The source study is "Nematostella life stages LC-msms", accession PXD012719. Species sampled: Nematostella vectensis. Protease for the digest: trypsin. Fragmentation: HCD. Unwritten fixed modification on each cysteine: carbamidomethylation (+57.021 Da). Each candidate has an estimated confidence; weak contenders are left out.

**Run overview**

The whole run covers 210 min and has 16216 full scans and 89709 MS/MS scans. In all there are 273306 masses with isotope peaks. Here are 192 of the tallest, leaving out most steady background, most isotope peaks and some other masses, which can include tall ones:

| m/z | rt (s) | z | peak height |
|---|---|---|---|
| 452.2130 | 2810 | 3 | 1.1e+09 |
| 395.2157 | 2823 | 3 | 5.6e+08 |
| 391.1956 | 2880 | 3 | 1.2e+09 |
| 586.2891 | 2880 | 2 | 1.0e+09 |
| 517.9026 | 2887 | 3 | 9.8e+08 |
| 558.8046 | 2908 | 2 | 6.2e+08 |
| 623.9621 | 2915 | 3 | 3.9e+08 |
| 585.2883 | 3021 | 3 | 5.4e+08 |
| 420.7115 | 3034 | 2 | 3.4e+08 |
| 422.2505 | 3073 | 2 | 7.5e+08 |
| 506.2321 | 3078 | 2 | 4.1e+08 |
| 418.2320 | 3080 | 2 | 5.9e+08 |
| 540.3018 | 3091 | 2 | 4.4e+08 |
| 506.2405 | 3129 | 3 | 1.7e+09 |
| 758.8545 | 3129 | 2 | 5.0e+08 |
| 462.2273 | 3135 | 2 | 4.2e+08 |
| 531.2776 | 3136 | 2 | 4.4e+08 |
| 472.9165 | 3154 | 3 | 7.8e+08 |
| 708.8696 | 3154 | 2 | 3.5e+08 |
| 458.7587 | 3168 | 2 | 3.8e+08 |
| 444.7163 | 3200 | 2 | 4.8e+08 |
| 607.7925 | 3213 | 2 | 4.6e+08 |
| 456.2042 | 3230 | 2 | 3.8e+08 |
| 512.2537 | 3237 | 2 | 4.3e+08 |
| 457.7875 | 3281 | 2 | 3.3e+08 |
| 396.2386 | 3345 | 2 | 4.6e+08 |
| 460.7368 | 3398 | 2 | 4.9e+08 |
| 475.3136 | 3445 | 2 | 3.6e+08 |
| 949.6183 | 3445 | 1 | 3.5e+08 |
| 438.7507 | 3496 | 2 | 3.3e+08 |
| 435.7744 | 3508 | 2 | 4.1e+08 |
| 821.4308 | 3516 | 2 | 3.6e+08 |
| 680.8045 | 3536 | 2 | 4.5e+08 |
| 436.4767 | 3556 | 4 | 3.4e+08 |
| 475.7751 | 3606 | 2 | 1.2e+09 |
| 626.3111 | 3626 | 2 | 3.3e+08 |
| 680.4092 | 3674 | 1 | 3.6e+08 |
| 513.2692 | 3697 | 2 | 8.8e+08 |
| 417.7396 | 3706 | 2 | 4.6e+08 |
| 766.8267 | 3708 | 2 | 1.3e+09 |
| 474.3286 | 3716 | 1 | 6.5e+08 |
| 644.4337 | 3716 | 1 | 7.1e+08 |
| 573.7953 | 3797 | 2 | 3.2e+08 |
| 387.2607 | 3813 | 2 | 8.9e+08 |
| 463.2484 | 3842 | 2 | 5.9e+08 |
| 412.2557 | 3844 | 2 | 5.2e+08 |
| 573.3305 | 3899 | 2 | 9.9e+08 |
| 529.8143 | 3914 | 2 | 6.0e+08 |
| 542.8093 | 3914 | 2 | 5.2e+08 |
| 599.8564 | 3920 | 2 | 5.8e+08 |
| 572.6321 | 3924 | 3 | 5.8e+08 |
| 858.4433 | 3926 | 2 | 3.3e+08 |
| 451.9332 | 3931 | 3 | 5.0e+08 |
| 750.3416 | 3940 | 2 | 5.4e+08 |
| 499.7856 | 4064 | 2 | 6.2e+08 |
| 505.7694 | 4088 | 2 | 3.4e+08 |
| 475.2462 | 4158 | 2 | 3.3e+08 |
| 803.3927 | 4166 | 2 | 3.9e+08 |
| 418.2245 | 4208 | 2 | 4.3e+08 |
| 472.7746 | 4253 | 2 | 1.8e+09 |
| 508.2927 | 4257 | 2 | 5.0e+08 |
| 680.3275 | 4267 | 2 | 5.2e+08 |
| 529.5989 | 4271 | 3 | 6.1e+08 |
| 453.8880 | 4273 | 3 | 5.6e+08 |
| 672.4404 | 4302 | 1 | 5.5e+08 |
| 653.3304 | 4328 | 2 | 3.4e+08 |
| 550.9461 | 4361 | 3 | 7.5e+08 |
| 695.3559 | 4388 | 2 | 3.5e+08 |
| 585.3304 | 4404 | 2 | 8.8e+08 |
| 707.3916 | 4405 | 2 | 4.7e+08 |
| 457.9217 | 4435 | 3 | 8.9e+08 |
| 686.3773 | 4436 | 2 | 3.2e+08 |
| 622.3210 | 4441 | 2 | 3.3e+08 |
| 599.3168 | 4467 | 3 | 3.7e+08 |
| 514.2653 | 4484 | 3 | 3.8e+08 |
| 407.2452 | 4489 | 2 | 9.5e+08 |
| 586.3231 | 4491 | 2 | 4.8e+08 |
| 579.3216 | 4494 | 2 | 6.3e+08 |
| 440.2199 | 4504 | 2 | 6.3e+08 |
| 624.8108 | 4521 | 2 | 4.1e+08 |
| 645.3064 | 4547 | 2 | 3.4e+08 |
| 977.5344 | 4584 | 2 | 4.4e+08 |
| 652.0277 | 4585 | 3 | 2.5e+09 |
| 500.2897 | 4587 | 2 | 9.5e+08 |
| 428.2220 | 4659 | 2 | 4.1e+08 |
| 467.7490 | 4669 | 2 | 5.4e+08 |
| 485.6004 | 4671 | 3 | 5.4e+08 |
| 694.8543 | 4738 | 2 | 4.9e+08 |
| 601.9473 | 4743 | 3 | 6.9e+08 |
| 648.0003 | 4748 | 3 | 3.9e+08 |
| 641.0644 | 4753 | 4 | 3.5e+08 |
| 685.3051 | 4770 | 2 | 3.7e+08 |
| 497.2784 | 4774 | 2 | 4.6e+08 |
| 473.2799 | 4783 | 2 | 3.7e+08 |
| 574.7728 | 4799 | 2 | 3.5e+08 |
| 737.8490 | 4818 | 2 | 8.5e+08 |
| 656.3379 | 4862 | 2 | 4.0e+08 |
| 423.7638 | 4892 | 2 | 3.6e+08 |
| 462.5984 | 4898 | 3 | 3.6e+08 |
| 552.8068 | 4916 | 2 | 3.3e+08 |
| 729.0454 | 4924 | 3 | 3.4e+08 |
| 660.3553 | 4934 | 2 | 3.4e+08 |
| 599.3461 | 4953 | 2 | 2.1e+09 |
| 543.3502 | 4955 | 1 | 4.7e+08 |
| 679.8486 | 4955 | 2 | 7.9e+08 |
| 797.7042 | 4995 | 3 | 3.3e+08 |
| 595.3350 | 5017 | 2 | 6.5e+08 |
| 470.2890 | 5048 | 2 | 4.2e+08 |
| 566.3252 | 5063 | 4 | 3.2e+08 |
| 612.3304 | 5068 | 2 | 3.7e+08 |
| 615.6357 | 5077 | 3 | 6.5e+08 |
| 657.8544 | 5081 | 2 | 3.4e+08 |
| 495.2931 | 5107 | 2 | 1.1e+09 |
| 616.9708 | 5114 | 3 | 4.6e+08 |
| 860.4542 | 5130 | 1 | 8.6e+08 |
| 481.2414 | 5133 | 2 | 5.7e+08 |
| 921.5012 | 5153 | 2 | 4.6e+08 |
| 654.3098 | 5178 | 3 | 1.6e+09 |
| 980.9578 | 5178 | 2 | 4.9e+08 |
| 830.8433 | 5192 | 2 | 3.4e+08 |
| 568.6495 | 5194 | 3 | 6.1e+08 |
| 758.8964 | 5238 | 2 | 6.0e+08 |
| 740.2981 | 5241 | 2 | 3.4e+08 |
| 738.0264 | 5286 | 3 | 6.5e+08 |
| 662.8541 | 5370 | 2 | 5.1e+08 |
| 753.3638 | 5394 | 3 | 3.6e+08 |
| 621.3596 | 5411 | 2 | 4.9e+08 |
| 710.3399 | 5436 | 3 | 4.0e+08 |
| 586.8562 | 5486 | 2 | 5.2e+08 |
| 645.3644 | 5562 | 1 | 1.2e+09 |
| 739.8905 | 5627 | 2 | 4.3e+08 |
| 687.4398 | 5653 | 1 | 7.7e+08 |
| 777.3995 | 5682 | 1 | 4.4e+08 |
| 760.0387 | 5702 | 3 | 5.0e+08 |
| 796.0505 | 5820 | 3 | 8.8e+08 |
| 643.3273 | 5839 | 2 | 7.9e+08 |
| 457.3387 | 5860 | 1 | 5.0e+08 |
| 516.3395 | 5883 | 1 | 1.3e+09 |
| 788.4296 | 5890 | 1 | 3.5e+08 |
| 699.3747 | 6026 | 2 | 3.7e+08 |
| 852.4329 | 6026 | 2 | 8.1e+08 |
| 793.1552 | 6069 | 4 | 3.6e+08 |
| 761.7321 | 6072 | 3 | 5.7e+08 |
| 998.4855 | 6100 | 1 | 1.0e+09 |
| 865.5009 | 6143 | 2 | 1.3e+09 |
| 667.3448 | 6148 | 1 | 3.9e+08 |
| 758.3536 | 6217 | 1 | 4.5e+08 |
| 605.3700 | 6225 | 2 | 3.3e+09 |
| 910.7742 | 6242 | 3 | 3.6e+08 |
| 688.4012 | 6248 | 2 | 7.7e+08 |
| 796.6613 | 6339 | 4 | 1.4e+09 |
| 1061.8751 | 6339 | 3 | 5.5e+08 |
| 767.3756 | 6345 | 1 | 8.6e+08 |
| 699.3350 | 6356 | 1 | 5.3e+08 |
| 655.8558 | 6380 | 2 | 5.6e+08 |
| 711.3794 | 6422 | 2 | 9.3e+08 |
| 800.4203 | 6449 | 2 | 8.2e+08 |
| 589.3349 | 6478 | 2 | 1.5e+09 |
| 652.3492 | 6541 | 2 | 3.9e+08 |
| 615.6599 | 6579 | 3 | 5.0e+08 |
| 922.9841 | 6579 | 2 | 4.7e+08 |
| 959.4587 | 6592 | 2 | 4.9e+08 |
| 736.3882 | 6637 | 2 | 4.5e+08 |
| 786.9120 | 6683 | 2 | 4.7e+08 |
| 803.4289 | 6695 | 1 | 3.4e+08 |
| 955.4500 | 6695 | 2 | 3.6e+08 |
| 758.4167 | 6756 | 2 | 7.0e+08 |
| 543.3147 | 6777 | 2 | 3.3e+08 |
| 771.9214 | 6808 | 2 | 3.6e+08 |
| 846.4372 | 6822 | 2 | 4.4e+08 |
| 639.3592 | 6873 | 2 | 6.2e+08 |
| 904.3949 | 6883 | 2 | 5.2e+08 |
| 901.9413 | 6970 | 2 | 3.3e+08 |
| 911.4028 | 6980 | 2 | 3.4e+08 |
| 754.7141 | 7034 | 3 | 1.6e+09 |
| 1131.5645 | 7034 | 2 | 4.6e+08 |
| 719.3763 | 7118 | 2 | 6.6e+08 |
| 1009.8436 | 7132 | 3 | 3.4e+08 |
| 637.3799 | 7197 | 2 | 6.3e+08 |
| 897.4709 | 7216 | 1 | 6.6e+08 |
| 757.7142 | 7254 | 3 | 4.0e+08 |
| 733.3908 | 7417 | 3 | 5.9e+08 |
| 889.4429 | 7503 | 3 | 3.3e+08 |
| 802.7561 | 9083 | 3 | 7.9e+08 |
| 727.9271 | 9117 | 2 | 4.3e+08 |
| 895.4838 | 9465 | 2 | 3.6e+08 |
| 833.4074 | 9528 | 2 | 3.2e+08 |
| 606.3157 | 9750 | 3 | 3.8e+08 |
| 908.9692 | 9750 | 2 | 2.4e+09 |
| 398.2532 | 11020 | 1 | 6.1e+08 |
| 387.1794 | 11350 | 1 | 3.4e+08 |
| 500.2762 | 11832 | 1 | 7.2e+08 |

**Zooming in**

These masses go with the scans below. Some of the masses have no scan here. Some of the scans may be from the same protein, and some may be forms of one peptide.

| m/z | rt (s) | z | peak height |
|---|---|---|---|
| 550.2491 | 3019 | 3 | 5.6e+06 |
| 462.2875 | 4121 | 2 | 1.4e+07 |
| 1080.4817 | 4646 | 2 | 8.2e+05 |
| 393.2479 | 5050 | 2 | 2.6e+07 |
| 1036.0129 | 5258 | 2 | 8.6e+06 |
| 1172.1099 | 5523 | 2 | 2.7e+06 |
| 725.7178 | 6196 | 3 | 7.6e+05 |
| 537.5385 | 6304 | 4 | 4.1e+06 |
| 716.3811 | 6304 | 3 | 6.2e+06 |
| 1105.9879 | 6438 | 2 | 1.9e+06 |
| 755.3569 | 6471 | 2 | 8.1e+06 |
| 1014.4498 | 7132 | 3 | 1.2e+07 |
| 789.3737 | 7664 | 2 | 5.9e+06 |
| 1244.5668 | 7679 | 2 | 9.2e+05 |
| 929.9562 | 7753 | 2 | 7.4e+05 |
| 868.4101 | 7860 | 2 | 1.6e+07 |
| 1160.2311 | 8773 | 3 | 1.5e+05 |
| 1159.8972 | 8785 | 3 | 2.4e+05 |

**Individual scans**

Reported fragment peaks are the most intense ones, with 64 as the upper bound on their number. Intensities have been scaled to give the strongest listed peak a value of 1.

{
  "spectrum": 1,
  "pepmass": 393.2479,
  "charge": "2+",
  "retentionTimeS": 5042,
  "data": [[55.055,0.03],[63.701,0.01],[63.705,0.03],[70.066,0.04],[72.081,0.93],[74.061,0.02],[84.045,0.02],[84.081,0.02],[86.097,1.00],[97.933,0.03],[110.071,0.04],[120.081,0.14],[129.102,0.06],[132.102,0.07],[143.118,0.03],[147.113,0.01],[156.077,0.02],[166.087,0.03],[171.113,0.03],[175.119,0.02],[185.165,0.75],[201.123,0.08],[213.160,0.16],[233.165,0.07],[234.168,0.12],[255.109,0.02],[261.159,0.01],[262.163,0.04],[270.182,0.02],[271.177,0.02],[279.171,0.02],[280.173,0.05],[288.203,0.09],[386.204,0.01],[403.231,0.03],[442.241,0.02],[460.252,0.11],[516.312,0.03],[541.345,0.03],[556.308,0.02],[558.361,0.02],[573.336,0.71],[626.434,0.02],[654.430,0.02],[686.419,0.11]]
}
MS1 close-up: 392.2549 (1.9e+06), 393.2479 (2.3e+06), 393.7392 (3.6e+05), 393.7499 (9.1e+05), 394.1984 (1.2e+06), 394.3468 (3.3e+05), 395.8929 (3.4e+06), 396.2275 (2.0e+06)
Fragment ions: 175.119 -> y1+ +R | 403.231 -> y3+ +LD | 516.312 -> y4+ +I | 573.336 -> y5+ +G | 686.419 -> y6+ +I | 213.160 -> b2+ +VI | 270.182 -> b3+ +G | 386.204 -> y3-NH3+ | 556.308 -> y5-NH3+ | 185.165 -> a2+ | 143.118 -> int IG-CO | 171.113 -> int IG | 72.081 -> immonium V | 86.097 -> immonium L/I
Suggested sequence: VIGILDR (confidence 65%); or VIGIDLR (confidence 5%)
Two adjacent residues could be the other way round.
Source protein: Uncharacterized protein (NEMVEDRAFT_v1g246147, A7SM58), if the peptide is right

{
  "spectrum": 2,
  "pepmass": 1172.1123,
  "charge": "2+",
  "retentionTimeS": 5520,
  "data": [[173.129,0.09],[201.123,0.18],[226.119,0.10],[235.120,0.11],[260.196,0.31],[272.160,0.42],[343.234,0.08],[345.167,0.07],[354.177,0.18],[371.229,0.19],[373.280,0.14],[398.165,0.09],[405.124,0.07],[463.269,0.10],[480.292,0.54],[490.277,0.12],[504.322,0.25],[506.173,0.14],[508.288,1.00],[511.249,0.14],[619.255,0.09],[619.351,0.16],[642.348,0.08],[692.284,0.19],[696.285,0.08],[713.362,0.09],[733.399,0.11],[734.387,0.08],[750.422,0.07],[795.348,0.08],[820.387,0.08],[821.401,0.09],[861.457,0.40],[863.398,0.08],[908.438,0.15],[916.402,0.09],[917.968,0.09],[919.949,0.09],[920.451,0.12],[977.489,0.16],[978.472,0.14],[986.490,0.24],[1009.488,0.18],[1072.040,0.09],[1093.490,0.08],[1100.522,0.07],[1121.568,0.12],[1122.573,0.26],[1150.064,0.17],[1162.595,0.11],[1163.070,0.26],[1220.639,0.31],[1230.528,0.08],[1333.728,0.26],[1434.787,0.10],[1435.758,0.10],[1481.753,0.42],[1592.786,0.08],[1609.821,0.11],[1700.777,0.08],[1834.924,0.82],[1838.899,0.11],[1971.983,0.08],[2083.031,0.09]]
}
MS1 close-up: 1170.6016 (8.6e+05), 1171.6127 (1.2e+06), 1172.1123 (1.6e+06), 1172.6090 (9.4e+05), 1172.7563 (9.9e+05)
Fragment ions: 260.196 -> y2+ +IK | 373.280 -> y3+ +L | 504.322 -> y4+ +M | 619.351 -> y5+ +D | 821.401 -> y7+ +SD | 908.438 -> y8+ +S | 1009.488 -> y9+ +T | 1122.573 -> y10+ +L | 1481.753 -> y13+ +PYV | 1609.821 -> y14+ +Q | 1834.924 -> y16+ +PQ | 917.968 -> y16++ | 1971.983 -> y17+ +H | 986.490 -> y17++ | 201.123 -> b2+ +SI | 272.160 -> b3+ +A | 371.229 -> b4+ +V | 508.288 -> b5+ +H | 733.399 -> b7+ +PQ | 861.457 -> b8+ +Q | 1121.568 -> b10+ +PY | 1220.639 -> b11+ +V | 1333.728 -> b12+ +L | 1434.787 -> b13+ +T | 1838.899 -> b17+ | 919.949 -> b17++ | 2083.031 -> b19+ +ML | 1592.786 -> y14-NH3+ | 977.489 -> y17-H2O++ | 490.277 -> b5-H2O+ | 173.129 -> a2+ | 343.234 -> a4+ | 480.292 -> a5+ | 1162.595 -> p-H2O++ | 226.119 -> int PQ | 235.120 -> int HP | 354.177 -> int PQQ | 405.124 -> int SSDD | 713.362 -> int PQQPYV | 920.451 -> b17++ 13C
Suggested sequence: SIAVHPQQPYVLTSSDDMLIK isolated at M+1 (confidence 99%)
Source protein: Coatomer subunit beta' (NEMVEDRAFT_v1g239070, A7RL77)

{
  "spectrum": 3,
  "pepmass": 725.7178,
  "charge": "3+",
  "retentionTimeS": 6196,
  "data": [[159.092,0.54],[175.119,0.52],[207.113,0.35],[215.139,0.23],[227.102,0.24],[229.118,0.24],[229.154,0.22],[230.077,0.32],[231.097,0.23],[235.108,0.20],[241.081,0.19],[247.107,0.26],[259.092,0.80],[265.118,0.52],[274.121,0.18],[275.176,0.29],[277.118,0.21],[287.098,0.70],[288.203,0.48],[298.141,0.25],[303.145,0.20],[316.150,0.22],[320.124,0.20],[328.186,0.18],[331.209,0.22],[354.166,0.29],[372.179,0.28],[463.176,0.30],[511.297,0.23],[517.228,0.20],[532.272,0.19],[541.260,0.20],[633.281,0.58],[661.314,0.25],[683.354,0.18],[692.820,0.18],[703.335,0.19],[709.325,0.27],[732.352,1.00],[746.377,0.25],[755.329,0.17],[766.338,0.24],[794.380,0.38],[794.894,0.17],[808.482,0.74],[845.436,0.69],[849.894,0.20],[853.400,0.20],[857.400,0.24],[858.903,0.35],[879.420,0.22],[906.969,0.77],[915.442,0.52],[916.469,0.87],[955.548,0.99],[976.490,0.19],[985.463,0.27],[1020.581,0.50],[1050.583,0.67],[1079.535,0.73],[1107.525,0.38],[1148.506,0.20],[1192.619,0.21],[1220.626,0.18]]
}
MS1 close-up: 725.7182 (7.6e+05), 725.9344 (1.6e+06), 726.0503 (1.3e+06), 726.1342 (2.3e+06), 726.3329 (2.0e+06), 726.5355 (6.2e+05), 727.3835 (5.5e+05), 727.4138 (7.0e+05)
Fragment ions: 175.119 -> y1+ +R | 331.209 -> y3+ +GV | 808.482 -> y8+ | 955.548 -> y9+ +F | 906.969 -> y17++ | 235.108 -> b2+ +SF | 732.352 -> b14-H2O++ | 207.113 -> a2+
Suggested sequence: SFKPEFGAENIFGGHLLGVR (confidence 90%)
Source protein: Coatomer subunit beta' (NEMVEDRAFT_v1g239070, A7RL77)

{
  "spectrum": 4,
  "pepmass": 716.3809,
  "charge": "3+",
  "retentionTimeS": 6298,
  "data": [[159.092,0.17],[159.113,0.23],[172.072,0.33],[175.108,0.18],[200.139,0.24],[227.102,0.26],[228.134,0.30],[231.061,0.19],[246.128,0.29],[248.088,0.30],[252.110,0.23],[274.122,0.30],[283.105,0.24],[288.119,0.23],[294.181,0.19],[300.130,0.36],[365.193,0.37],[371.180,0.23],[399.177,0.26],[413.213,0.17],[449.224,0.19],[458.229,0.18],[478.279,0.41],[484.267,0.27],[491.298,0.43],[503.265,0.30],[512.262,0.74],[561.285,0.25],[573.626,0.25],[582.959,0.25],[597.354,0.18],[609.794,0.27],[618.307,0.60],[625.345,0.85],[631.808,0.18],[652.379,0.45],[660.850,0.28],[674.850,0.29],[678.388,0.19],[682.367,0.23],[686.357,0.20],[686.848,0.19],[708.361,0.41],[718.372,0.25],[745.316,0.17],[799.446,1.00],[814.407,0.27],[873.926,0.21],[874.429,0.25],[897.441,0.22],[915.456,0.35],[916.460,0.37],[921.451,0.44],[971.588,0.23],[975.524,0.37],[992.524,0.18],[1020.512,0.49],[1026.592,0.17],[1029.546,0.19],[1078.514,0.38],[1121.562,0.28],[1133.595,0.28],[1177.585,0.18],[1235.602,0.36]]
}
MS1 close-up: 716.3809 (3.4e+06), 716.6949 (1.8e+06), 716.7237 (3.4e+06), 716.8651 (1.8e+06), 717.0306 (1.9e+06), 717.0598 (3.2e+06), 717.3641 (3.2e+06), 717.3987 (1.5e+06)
Fragment ions: 175.108 -> y2+ +GV | 652.379 -> y7+ | 799.446 -> y8+ +F | 491.298 -> b4+ | 992.524 -> b9+ | 1121.562 -> b10+ +E | 561.285 -> b10++ | 1235.602 -> b11+ +N | 618.307 -> b11++ | 674.850 -> b12++ +I | 873.926 -> b16++ | 609.794 -> b11-NH3++ | 252.110 -> int GGH | 365.193 -> int GGHL | 399.177 -> int FGGH | 874.429 -> b16++ 13C
Suggested sequence: KSFKPEFGAENIFGGHLLGV (confidence 90%)
Source protein: Coatomer subunit beta' (NEMVEDRAFT_v1g239070, A7RL77)

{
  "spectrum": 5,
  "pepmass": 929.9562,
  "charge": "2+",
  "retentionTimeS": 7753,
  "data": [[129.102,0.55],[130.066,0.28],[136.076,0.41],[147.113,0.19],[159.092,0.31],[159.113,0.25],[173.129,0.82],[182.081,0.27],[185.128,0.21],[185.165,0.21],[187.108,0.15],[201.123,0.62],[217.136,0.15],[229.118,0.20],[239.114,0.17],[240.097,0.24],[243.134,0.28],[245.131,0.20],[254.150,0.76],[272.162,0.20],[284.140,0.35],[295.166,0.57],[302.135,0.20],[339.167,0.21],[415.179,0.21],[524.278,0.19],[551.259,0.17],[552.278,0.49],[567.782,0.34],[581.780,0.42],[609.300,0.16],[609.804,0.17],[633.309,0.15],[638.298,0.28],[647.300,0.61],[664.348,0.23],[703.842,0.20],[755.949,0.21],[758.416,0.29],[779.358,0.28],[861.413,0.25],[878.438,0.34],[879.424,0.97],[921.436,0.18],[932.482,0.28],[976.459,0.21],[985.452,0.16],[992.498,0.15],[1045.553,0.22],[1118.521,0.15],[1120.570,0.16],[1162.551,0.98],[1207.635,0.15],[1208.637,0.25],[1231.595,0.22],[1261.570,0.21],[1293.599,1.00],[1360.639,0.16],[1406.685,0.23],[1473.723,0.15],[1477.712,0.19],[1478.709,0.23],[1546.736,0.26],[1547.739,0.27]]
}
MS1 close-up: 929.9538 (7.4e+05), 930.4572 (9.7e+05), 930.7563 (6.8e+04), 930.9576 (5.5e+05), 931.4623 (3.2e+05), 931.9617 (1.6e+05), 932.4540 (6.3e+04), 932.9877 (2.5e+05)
Fragment ions: 182.081 -> y1+ +Y | 295.166 -> y2+ +L | 187.108 -> b2+ +SV | 302.135 -> b3+ +D | 552.278 -> b5+ +IH | 879.424 -> b8+ +PTE | 1162.551 -> b10+ +PW | 581.780 -> b10++ | 1293.599 -> b11+ +M | 647.300 -> b11++ | 1406.685 -> b12+ +L | 703.842 -> b12++ | 1477.712 -> b13+ +A | 861.413 -> b8-H2O+ | 638.298 -> b11-H2O++ | 1546.736 -> b14-H2O+ | 159.113 -> a2+ | 921.436 -> p-NH3++ | 173.129 -> int SL-CO | 185.128 -> int LA | 201.123 -> int SL | 217.136 -> int ML-CO | 229.118 -> int DI | 245.131 -> int ML | 254.150 -> int LAS-H2O | 272.162 -> int LAS | 284.140 -> int PW | 415.179 -> int PWM | 136.076 -> immonium Y | 159.092 -> immonium W | 1478.709 -> b13+ 13C | 1547.739 -> b14-H2O+ 13C
Suggested sequence: SVDIHPTEPWMLASLY (confidence 99%)
Source protein: Coatomer subunit beta' (NEMVEDRAFT_v1g239070, A7RL77)

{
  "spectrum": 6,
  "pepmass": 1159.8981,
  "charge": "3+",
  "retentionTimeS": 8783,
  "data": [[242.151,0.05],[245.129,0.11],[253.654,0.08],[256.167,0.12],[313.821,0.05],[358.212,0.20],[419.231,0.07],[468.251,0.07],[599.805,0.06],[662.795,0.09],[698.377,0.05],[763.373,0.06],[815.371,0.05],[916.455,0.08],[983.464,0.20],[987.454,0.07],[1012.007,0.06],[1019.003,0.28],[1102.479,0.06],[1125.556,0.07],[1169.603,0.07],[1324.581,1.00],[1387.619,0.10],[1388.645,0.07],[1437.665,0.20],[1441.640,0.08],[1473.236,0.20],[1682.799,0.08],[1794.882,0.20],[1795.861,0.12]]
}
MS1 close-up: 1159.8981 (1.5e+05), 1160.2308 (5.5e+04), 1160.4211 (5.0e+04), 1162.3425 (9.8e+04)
Fragment ions: 763.373 -> y6+ | 983.464 -> y8+ +GY | 1324.581 -> y11+ +PED | 662.795 -> y11++ | 1437.665 -> y12+ +L | 1794.882 -> y15+ +PFL | 987.454 -> b9+ | 1102.479 -> b10+ +D | 1682.799 -> b15+ | 1473.236 -> y25-NH3++ | 242.151 -> int LQ | 245.129 -> int PF | 358.212 -> int LPF
Suggested sequence: SGQEITLEEDPELQLPFLLPEDGYSCEVIR isolated at M+1 (confidence 60%)
Source protein: Afadin (NEMVEDRAFT_v1g174672, A7SV26), if the peptide is right

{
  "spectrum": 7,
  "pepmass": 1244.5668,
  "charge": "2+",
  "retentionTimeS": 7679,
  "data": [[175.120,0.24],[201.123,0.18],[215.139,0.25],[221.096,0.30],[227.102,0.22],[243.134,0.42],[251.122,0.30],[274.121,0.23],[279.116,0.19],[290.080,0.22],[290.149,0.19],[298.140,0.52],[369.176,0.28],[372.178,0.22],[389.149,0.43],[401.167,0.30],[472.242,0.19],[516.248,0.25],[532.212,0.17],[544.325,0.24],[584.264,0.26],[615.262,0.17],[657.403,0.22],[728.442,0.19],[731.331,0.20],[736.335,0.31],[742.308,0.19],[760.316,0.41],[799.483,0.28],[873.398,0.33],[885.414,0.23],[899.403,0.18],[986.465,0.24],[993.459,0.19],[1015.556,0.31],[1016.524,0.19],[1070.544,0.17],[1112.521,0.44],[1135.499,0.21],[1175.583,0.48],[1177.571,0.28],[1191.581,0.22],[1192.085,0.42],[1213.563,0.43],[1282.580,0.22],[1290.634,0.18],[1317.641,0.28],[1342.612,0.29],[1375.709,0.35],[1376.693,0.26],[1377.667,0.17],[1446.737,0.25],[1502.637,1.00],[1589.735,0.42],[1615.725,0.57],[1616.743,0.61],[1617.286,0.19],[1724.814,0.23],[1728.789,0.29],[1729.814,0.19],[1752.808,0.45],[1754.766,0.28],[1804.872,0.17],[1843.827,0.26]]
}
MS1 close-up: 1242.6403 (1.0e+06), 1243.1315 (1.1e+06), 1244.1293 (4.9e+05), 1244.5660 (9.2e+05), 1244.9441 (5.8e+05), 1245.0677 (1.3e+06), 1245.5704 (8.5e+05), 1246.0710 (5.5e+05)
Fragment ions: 221.096 -> y2+ +MA | 736.335 -> y7+ | 899.403 -> y8+ +Y | 1112.521 -> y10+ +GR | 1213.563 -> y11+ +T | 1342.612 -> y12+ +E | 1502.637 -> y13+ +C | 1615.725 -> y14+ +L | 1728.789 -> y15+ +L | 1843.827 -> y16+ +D | 243.134 -> b2+ +LE | 372.178 -> b3+ +E | 532.212 -> b4+ +C | 760.316 -> b6+ +LD | 873.398 -> b7+ +L | 1589.735 -> b13+ | 1752.808 -> b14+ +Y | 742.308 -> b6-H2O+ | 215.139 -> a2+ | 290.149 -> int AAF | 298.140 -> int PEA | 369.176 -> int PEAA | 389.149 -> int CLD | 516.248 -> int LLCE
Suggested sequence: LEECLDLLCETGRYPEAAFMA (confidence 99%)
Source protein: Coatomer subunit beta' (NEMVEDRAFT_v1g239070, A7RL77)

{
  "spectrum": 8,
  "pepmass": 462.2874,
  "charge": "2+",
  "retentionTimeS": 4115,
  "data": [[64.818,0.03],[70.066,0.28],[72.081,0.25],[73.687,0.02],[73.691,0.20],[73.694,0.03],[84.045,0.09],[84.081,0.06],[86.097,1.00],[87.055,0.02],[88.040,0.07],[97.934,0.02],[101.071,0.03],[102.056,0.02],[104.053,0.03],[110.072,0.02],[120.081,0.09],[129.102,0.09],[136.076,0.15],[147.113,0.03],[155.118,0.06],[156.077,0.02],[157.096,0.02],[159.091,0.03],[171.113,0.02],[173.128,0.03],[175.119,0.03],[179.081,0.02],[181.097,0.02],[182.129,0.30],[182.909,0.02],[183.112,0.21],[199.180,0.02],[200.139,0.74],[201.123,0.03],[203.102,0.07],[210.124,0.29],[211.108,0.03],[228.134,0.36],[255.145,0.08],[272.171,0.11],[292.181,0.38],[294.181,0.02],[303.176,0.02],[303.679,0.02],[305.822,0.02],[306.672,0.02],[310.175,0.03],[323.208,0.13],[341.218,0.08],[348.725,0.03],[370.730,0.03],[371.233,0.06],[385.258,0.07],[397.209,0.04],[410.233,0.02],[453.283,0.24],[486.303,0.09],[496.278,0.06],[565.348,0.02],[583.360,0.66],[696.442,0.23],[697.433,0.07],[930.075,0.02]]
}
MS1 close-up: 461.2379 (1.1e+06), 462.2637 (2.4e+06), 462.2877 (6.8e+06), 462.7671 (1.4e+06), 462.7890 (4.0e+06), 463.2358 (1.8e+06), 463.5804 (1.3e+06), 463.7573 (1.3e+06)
Fragment ions: 175.119 -> y1+ +R | 272.171 -> y2+ +P | 385.258 -> y3+ +I | 486.303 -> y4+ +T | 583.360 -> y5+ +P | 292.181 -> y5++ | 696.442 -> y6+ +L | 348.725 -> y6++ | 228.134 -> b2+ +QV | 341.218 -> b3+ +L | 255.145 -> y2-NH3+ | 565.348 -> y5-H2O+ | 210.124 -> b2-H2O+ | 211.108 -> b2-NH3+ | 323.208 -> b3-H2O+ | 101.071 -> a1+ | 200.139 -> a2+ | 453.283 -> p-H2O++ | 70.066 -> immonium P | 72.081 -> immonium V | 84.045 -> immonium Q-NH3 | 86.097 -> immonium L/I
Suggested sequence: QVLPTIPR (confidence 99%)
Source protein: Coatomer subunit beta' (NEMVEDRAFT_v1g239070, A7RL77)

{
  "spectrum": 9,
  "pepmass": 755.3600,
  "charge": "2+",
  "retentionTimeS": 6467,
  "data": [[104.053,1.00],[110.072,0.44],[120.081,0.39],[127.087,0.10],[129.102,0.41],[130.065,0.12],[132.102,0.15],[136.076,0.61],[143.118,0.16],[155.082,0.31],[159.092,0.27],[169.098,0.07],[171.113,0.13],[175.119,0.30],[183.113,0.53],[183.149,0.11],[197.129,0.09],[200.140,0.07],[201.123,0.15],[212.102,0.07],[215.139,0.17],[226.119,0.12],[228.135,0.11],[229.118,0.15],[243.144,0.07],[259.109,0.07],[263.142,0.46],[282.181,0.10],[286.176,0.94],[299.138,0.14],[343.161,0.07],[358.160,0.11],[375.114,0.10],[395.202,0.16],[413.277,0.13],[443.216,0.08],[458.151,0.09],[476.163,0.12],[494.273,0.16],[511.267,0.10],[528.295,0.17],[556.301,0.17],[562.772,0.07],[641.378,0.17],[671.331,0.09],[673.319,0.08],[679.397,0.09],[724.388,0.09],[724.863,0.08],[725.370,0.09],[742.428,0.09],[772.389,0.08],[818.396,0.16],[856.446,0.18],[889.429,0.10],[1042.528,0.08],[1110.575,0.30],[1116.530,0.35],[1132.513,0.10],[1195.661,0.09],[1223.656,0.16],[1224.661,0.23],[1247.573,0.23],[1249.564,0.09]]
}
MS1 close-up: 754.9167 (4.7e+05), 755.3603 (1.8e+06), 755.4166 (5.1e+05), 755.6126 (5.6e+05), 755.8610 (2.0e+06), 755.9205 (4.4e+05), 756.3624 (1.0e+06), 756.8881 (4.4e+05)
Fragment ions: 132.102 -> y1+ +L | 263.142 -> y2+ +M | 243.144 -> b2+ +KN | 528.295 -> b4+ +WV | 641.378 -> b5+ +L | 742.428 -> b6+ +T | 1116.530 -> b10+ | 1247.573 -> b11+ +M | 1249.564 -> y11-H2O+ | 226.119 -> b2-NH3+ | 511.267 -> b4-NH3+ | 375.114 -> int GSDD | 104.053 -> immonium M | 159.092 -> immonium W
Suggested sequence: KNWVLTGSDDMML (confidence 99%)
Source protein: Coatomer subunit beta' (NEMVEDRAFT_v1g239070, A7RL77)

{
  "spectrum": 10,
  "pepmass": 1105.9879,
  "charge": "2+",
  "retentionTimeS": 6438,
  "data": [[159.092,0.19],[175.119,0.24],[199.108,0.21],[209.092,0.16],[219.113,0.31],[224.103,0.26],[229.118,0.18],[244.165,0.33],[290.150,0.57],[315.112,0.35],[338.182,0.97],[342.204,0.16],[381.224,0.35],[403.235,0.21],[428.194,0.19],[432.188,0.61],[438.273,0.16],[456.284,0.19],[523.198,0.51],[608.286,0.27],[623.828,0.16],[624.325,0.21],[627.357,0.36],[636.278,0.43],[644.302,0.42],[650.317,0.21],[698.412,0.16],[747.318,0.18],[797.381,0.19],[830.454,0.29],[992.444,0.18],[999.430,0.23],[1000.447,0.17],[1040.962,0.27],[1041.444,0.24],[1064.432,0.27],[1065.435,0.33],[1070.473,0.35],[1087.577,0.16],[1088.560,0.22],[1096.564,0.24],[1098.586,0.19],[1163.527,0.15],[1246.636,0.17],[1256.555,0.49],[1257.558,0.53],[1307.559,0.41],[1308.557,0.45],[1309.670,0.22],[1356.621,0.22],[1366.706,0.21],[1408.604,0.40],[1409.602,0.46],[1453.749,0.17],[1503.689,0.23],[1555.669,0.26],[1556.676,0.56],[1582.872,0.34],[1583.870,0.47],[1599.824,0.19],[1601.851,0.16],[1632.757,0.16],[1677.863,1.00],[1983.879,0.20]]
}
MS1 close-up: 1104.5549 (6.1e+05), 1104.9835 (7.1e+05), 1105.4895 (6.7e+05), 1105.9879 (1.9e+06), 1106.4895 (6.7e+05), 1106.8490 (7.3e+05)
Fragment ions: 175.119 -> y1+ +R | 797.381 -> y7+ | 999.430 -> y9+ +SD | 1070.473 -> y10+ +A | 1256.555 -> y11+ +W | 432.188 -> b5-H2O+ | 159.092 -> immonium W | 1257.558 -> y11+ 13C
Suggested sequence: SFGSAQ[Deamidated]EFVWASDSSEYGVR isolated at M+1 (confidence 70%); or SFGSAQEFVWASDSSEYGVR isolated at M+2 (confidence 5%)
The 1 Da shift has two readings: isotope or deamidation.
Source protein: Coatomer subunit beta' (NEMVEDRAFT_v1g239070, A7RL77), if the peptide is right

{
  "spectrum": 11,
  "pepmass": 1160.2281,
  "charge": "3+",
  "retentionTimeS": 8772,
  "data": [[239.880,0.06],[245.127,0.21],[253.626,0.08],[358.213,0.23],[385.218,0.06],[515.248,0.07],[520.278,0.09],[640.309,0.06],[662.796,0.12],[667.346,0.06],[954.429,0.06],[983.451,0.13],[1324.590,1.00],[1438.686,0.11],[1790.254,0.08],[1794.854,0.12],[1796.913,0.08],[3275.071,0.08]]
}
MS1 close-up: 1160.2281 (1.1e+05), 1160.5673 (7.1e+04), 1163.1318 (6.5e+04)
Fragment ions: 983.451 -> y8+ | 1324.590 -> y11+ +PED | 662.796 -> y11++ | 1794.854 -> y15+ | 515.248 -> b5+ | 245.127 -> a3+ | 358.213 -> int LPF
Suggested sequence: SGQEITLEEDPELQLPFLLPEDGYSCEVIR isolated at M+2 (confidence 40%); or SGQEITLEEDPELQ[Deamidated]LPFLLPEDGYSCEVIR isolated at M+1 (confidence 15%)
The 1 Da shift has two readings: isotope or deamidation.
Source protein: Afadin (NEMVEDRAFT_v1g174672, A7SV26), if the peptide is right

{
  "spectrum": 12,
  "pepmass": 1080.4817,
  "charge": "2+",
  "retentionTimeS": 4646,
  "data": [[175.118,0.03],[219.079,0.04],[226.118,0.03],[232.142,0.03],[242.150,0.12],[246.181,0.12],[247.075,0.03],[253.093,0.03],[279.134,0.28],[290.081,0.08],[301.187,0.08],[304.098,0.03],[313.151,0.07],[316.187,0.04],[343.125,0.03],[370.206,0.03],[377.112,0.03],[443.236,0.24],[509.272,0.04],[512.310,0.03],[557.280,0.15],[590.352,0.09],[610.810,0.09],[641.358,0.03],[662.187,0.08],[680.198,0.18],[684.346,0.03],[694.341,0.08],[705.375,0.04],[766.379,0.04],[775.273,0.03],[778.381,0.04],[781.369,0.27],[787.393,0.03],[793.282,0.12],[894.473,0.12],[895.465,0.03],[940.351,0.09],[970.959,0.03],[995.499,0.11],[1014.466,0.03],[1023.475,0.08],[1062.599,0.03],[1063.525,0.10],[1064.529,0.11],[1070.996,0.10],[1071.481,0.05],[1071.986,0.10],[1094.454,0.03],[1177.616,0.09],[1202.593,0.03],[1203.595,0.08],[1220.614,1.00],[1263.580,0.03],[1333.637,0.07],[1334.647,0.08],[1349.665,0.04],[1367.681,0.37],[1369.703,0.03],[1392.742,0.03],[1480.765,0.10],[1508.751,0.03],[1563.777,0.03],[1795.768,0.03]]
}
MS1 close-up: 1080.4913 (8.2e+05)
Fragment ions: 175.118 -> y1+ +R | 232.142 -> y2+ +G | 443.236 -> y4+ +PN | 557.280 -> y5+ +N | 694.341 -> y6+ +H | 781.369 -> y7+ +S | 995.499 -> y9+ +TI | 1220.614 -> y11+ +PQ | 610.810 -> y11++ | 1367.681 -> y12+ +F | 684.346 -> y12++ | 1480.765 -> y13+ +I | 247.075 -> b2+ +DM | 304.098 -> b3+ +G | 680.198 -> b6+ +SCE | 793.282 -> b7+ +I | 940.351 -> b8+ +F | 1202.593 -> y11-H2O+ | 1203.595 -> y11-NH3+ | 1349.665 -> y12-H2O+ | 1014.466 -> y18-NH3++ | 662.187 -> b6-H2O+ | 775.273 -> b7-H2O+ | 219.079 -> a2+ | 1071.481 -> p-H2O++ | 1071.986 -> p-NH3++ | 226.118 -> int PQ | 290.081 -> int CE | 377.112 -> int SCE
Suggested sequence: DMGSCEIFPQTISHNPNGR (confidence 99%)
Source protein: Coatomer subunit beta' (NEMVEDRAFT_v1g239070, A7RL77)

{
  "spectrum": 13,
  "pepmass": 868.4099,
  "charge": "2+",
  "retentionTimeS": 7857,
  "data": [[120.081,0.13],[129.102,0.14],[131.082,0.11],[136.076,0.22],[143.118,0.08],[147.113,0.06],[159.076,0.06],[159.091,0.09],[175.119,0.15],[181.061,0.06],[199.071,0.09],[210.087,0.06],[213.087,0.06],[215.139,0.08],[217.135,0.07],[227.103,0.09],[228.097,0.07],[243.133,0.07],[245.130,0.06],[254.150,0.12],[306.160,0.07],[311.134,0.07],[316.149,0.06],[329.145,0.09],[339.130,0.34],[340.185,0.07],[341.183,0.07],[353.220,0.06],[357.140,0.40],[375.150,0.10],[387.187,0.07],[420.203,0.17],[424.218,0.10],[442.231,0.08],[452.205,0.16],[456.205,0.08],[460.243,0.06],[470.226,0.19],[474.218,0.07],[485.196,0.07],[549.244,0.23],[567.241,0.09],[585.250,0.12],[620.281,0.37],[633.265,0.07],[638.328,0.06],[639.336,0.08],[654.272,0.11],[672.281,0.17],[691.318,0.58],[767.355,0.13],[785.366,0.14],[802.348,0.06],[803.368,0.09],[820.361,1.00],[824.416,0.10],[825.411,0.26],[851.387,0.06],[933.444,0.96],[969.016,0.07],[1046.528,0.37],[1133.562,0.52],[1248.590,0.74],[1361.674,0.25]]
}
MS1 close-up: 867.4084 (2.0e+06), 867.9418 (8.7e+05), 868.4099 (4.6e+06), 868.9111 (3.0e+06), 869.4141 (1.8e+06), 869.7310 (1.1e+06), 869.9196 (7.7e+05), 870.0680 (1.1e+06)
Fragment ions: 175.119 -> y1+ +R | 306.160 -> y2+ +M | 420.203 -> y3+ +N | 549.244 -> y4+ +E | 620.281 -> y5+ +A | 691.318 -> y6+ +A | 820.361 -> y7+ +E | 933.444 -> y8+ +I | 1046.528 -> y9+ +L | 1133.562 -> y10+ +S | 1248.590 -> y11+ +D | 1361.674 -> y12+ +L | 375.150 -> b4+ | 802.348 -> y7-H2O+ | 199.071 -> b2-H2O+ | 357.140 -> b4-H2O+ | 470.226 -> b5-H2O+ | 585.250 -> b6-H2O+ | 672.281 -> b7-H2O+ | 785.366 -> b8-H2O+ | 131.082 -> int GT-CO | 159.076 -> int GT | 215.139 -> int TL | 243.133 -> int IE | 316.149 -> int LDS | 387.187 -> int GTLD
Suggested sequence: ESGTLDSLIEAAENMR (confidence 99%)
Source protein: Coatomer subunit beta' (NEMVEDRAFT_v1g239070, A7RL77)

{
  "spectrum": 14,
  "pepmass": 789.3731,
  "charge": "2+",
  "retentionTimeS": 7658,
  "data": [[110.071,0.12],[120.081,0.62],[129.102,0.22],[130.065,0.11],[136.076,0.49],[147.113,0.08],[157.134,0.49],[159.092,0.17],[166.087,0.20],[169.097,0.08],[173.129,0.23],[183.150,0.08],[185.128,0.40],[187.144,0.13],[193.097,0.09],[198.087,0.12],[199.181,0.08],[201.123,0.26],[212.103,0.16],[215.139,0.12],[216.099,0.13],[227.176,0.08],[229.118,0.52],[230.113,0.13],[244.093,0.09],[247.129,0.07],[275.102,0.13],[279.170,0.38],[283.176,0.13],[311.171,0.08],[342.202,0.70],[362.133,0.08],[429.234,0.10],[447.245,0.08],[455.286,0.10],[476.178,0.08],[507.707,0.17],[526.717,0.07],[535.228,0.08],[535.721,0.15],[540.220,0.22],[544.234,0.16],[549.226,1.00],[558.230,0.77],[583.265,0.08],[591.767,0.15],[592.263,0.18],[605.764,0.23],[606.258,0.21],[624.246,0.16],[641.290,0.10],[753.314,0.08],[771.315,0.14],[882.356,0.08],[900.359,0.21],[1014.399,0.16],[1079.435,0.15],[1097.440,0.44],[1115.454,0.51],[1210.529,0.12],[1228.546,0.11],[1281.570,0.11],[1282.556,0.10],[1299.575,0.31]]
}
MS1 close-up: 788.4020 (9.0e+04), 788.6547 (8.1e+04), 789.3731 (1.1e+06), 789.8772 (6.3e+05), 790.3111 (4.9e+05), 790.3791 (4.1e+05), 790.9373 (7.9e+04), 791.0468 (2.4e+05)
Fragment ions: nothing assigned
Suggested sequence: no peptide assigned

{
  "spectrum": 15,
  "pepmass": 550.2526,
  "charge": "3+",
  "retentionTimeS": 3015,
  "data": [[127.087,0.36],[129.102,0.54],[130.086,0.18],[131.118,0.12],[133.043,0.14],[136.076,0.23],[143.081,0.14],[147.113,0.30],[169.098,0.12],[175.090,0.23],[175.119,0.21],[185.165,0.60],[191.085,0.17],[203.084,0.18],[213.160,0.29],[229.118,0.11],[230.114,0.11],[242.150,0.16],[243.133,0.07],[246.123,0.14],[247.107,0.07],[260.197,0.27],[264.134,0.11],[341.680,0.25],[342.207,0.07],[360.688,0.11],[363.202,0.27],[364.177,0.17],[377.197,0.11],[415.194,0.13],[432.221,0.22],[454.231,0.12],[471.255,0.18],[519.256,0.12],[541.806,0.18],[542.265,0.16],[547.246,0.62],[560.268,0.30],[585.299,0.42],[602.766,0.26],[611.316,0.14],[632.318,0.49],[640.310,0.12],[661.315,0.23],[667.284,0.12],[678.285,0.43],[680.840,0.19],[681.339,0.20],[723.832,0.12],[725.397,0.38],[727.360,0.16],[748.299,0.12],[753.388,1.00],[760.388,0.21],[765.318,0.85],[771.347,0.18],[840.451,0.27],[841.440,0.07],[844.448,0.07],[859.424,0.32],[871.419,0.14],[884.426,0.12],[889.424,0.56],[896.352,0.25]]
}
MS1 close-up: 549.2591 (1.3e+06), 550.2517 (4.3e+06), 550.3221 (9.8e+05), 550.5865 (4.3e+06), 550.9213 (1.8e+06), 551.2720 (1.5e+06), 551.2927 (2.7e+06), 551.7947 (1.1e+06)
Fragment ions: 147.113 -> y1+ +K | 432.221 -> y4+ +NNG | 547.246 -> y5+ +D | 678.285 -> y6+ +M | 765.318 -> y7+ +S | 896.352 -> y8+ +M | 585.299 -> b5+ | 341.680 -> b6++ +P | 753.388 -> b7+ +A | 377.197 -> b7++ | 884.426 -> b8+ +M | 129.102 -> y1-H2O+ | 130.086 -> y1-NH3+ | 415.194 -> y4-NH3+ | 748.299 -> y7-NH3+ | 725.397 -> a7+
Suggested sequence: LGREEPAMSMDNNGK (confidence 99%)
Source protein: Coatomer subunit beta' (NEMVEDRAFT_v1g239070, A7RL77)

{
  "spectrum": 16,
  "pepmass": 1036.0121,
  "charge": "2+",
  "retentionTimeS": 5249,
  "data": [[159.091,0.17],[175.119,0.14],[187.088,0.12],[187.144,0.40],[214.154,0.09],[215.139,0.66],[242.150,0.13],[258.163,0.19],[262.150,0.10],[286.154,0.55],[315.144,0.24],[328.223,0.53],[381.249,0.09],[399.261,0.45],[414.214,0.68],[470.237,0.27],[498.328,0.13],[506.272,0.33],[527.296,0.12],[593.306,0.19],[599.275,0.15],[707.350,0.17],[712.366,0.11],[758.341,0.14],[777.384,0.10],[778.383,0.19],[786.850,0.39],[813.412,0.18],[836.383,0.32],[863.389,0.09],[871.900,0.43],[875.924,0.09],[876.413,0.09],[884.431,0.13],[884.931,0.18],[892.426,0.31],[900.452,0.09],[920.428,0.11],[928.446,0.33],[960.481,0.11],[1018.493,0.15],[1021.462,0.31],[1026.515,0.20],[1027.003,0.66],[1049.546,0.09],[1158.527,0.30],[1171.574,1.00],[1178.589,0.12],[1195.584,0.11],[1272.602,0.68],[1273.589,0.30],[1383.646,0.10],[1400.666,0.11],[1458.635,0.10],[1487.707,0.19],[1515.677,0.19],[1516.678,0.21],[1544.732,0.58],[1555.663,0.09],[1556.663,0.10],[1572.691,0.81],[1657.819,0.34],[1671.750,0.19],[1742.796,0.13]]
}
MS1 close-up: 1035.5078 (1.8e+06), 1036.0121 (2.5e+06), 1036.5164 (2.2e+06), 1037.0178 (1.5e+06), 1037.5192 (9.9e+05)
Fragment ions: 470.237 -> y4+ | 599.275 -> y5+ +E | 712.366 -> y6+ +L | 813.412 -> y7+ +T | 960.481 -> y8+ +F | 1171.574 -> y10+ +PN | 1272.602 -> y11+ +T | 1400.666 -> y12+ +Q | 1487.707 -> y13+ +S | 1544.732 -> y14+ +G | 1657.819 -> y15+ +L | 286.154 -> b2+ +VW | 414.214 -> b3+ +Q | 527.296 -> b4+ +L | 900.452 -> b8+ | 1383.646 -> y12-NH3+ | 884.431 -> y16-H2O++ | 884.931 -> y16-NH3++ | 258.163 -> a2+ | 1027.003 -> p-H2O++ | 214.154 -> int QL-CO | 242.150 -> int QL | 315.144 -> int WQ | 159.091 -> immonium W
Suggested sequence: VWQLGSQTPNFTLEGHEK (confidence 99%)
Source protein: Coatomer subunit beta' (NEMVEDRAFT_v1g239070, A7RL77)
Likely also present: TLLAVGGWNHENANSPFSR (2+), giving 175.119 -> y1+ | 215.139 -> b2+ | 262.150 -> y2+ | 328.223 -> b3+ | 399.261 -> b4+ | 498.328 -> b5+ | 506.272 -> y4+ | 593.306 -> y5+ | 707.350 -> y6+ | 778.383 -> y7+ | 892.426 -> y8+ | 1021.462 -> y9+ | 1049.546 -> b10+ | 1158.527 -> y10+ | 1178.589 -> b11+ | 1515.677 -> y13+ | 1572.691 -> y14+ | 1671.750 -> y15+ | 1742.796 -> y16+

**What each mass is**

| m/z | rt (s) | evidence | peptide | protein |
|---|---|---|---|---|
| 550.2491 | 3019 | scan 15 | LGREEPAMSMDNNGK | Coatomer subunit beta' (A7RL77) |
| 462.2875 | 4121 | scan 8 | QVLPTIPR | Coatomer subunit beta' (A7RL77) |
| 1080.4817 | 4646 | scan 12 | DMGSCEIFPQTISHNPNGR | Coatomer subunit beta' (A7RL77) |
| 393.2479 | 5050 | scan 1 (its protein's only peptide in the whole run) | VIGILDR (uncertain) | Uncharacterized protein (A7SM58), if the peptide is right (rests on one peptide) |
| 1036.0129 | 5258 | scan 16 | VWQLGSQTPNFTLEGHEK | Coatomer subunit beta' (A7RL77) |
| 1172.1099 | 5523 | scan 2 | SIAVHPQQPYVLTSSDDMLIK isolated at M+1 | Coatomer subunit beta' (A7RL77) |
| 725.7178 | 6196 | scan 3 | SFKPEFGAENIFGGHLLGVR | Coatomer subunit beta' (A7RL77) |
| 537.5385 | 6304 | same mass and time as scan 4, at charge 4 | KSFKPEFGAENIFGGHLLGV | Coatomer subunit beta' (A7RL77) |
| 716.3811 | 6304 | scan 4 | KSFKPEFGAENIFGGHLLGV | Coatomer subunit beta' (A7RL77) |
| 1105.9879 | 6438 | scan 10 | SFGSAQ[Deamidated]EFVWASDSSEYGVR isolated at M+1 (uncertain) | Coatomer subunit beta' (A7RL77), if the peptide is right |
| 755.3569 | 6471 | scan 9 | KNWVLTGSDDMML | Coatomer subunit beta' (A7RL77) |
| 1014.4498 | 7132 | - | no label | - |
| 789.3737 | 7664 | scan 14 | no label | - |
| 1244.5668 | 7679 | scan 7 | LEECLDLLCETGRYPEAAFMA | Coatomer subunit beta' (A7RL77) |
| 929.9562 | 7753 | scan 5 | SVDIHPTEPWMLASLY | Coatomer subunit beta' (A7RL77) |
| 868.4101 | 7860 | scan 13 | ESGTLDSLIEAAENMR | Coatomer subunit beta' (A7RL77) |
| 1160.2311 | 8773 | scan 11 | SGQEITLEEDPELQLPFLLPEDGYSCEVIR isolated at M+2 (only a guess) | Afadin (A7SV26), if the peptide is right |
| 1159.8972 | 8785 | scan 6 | SGQEITLEEDPELQLPFLLPEDGYSCEVIR isolated at M+1 (uncertain) | Afadin (A7SV26), if the peptide is right |

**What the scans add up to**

- Scans 2, 3, 4, 5, 7, 8, 9, 12, 13, 15 and 16: 11 peptides of Coatomer subunit beta' (NEMVEDRAFT_v1g239070, A7RL77). These scans cover residues 20-35, 69-81, 104-124, 169-186, 299-313, 347-365, 421-441, 607-614, 737-757 and 843-858 of its 966 residues. Scan 10 may belong here too.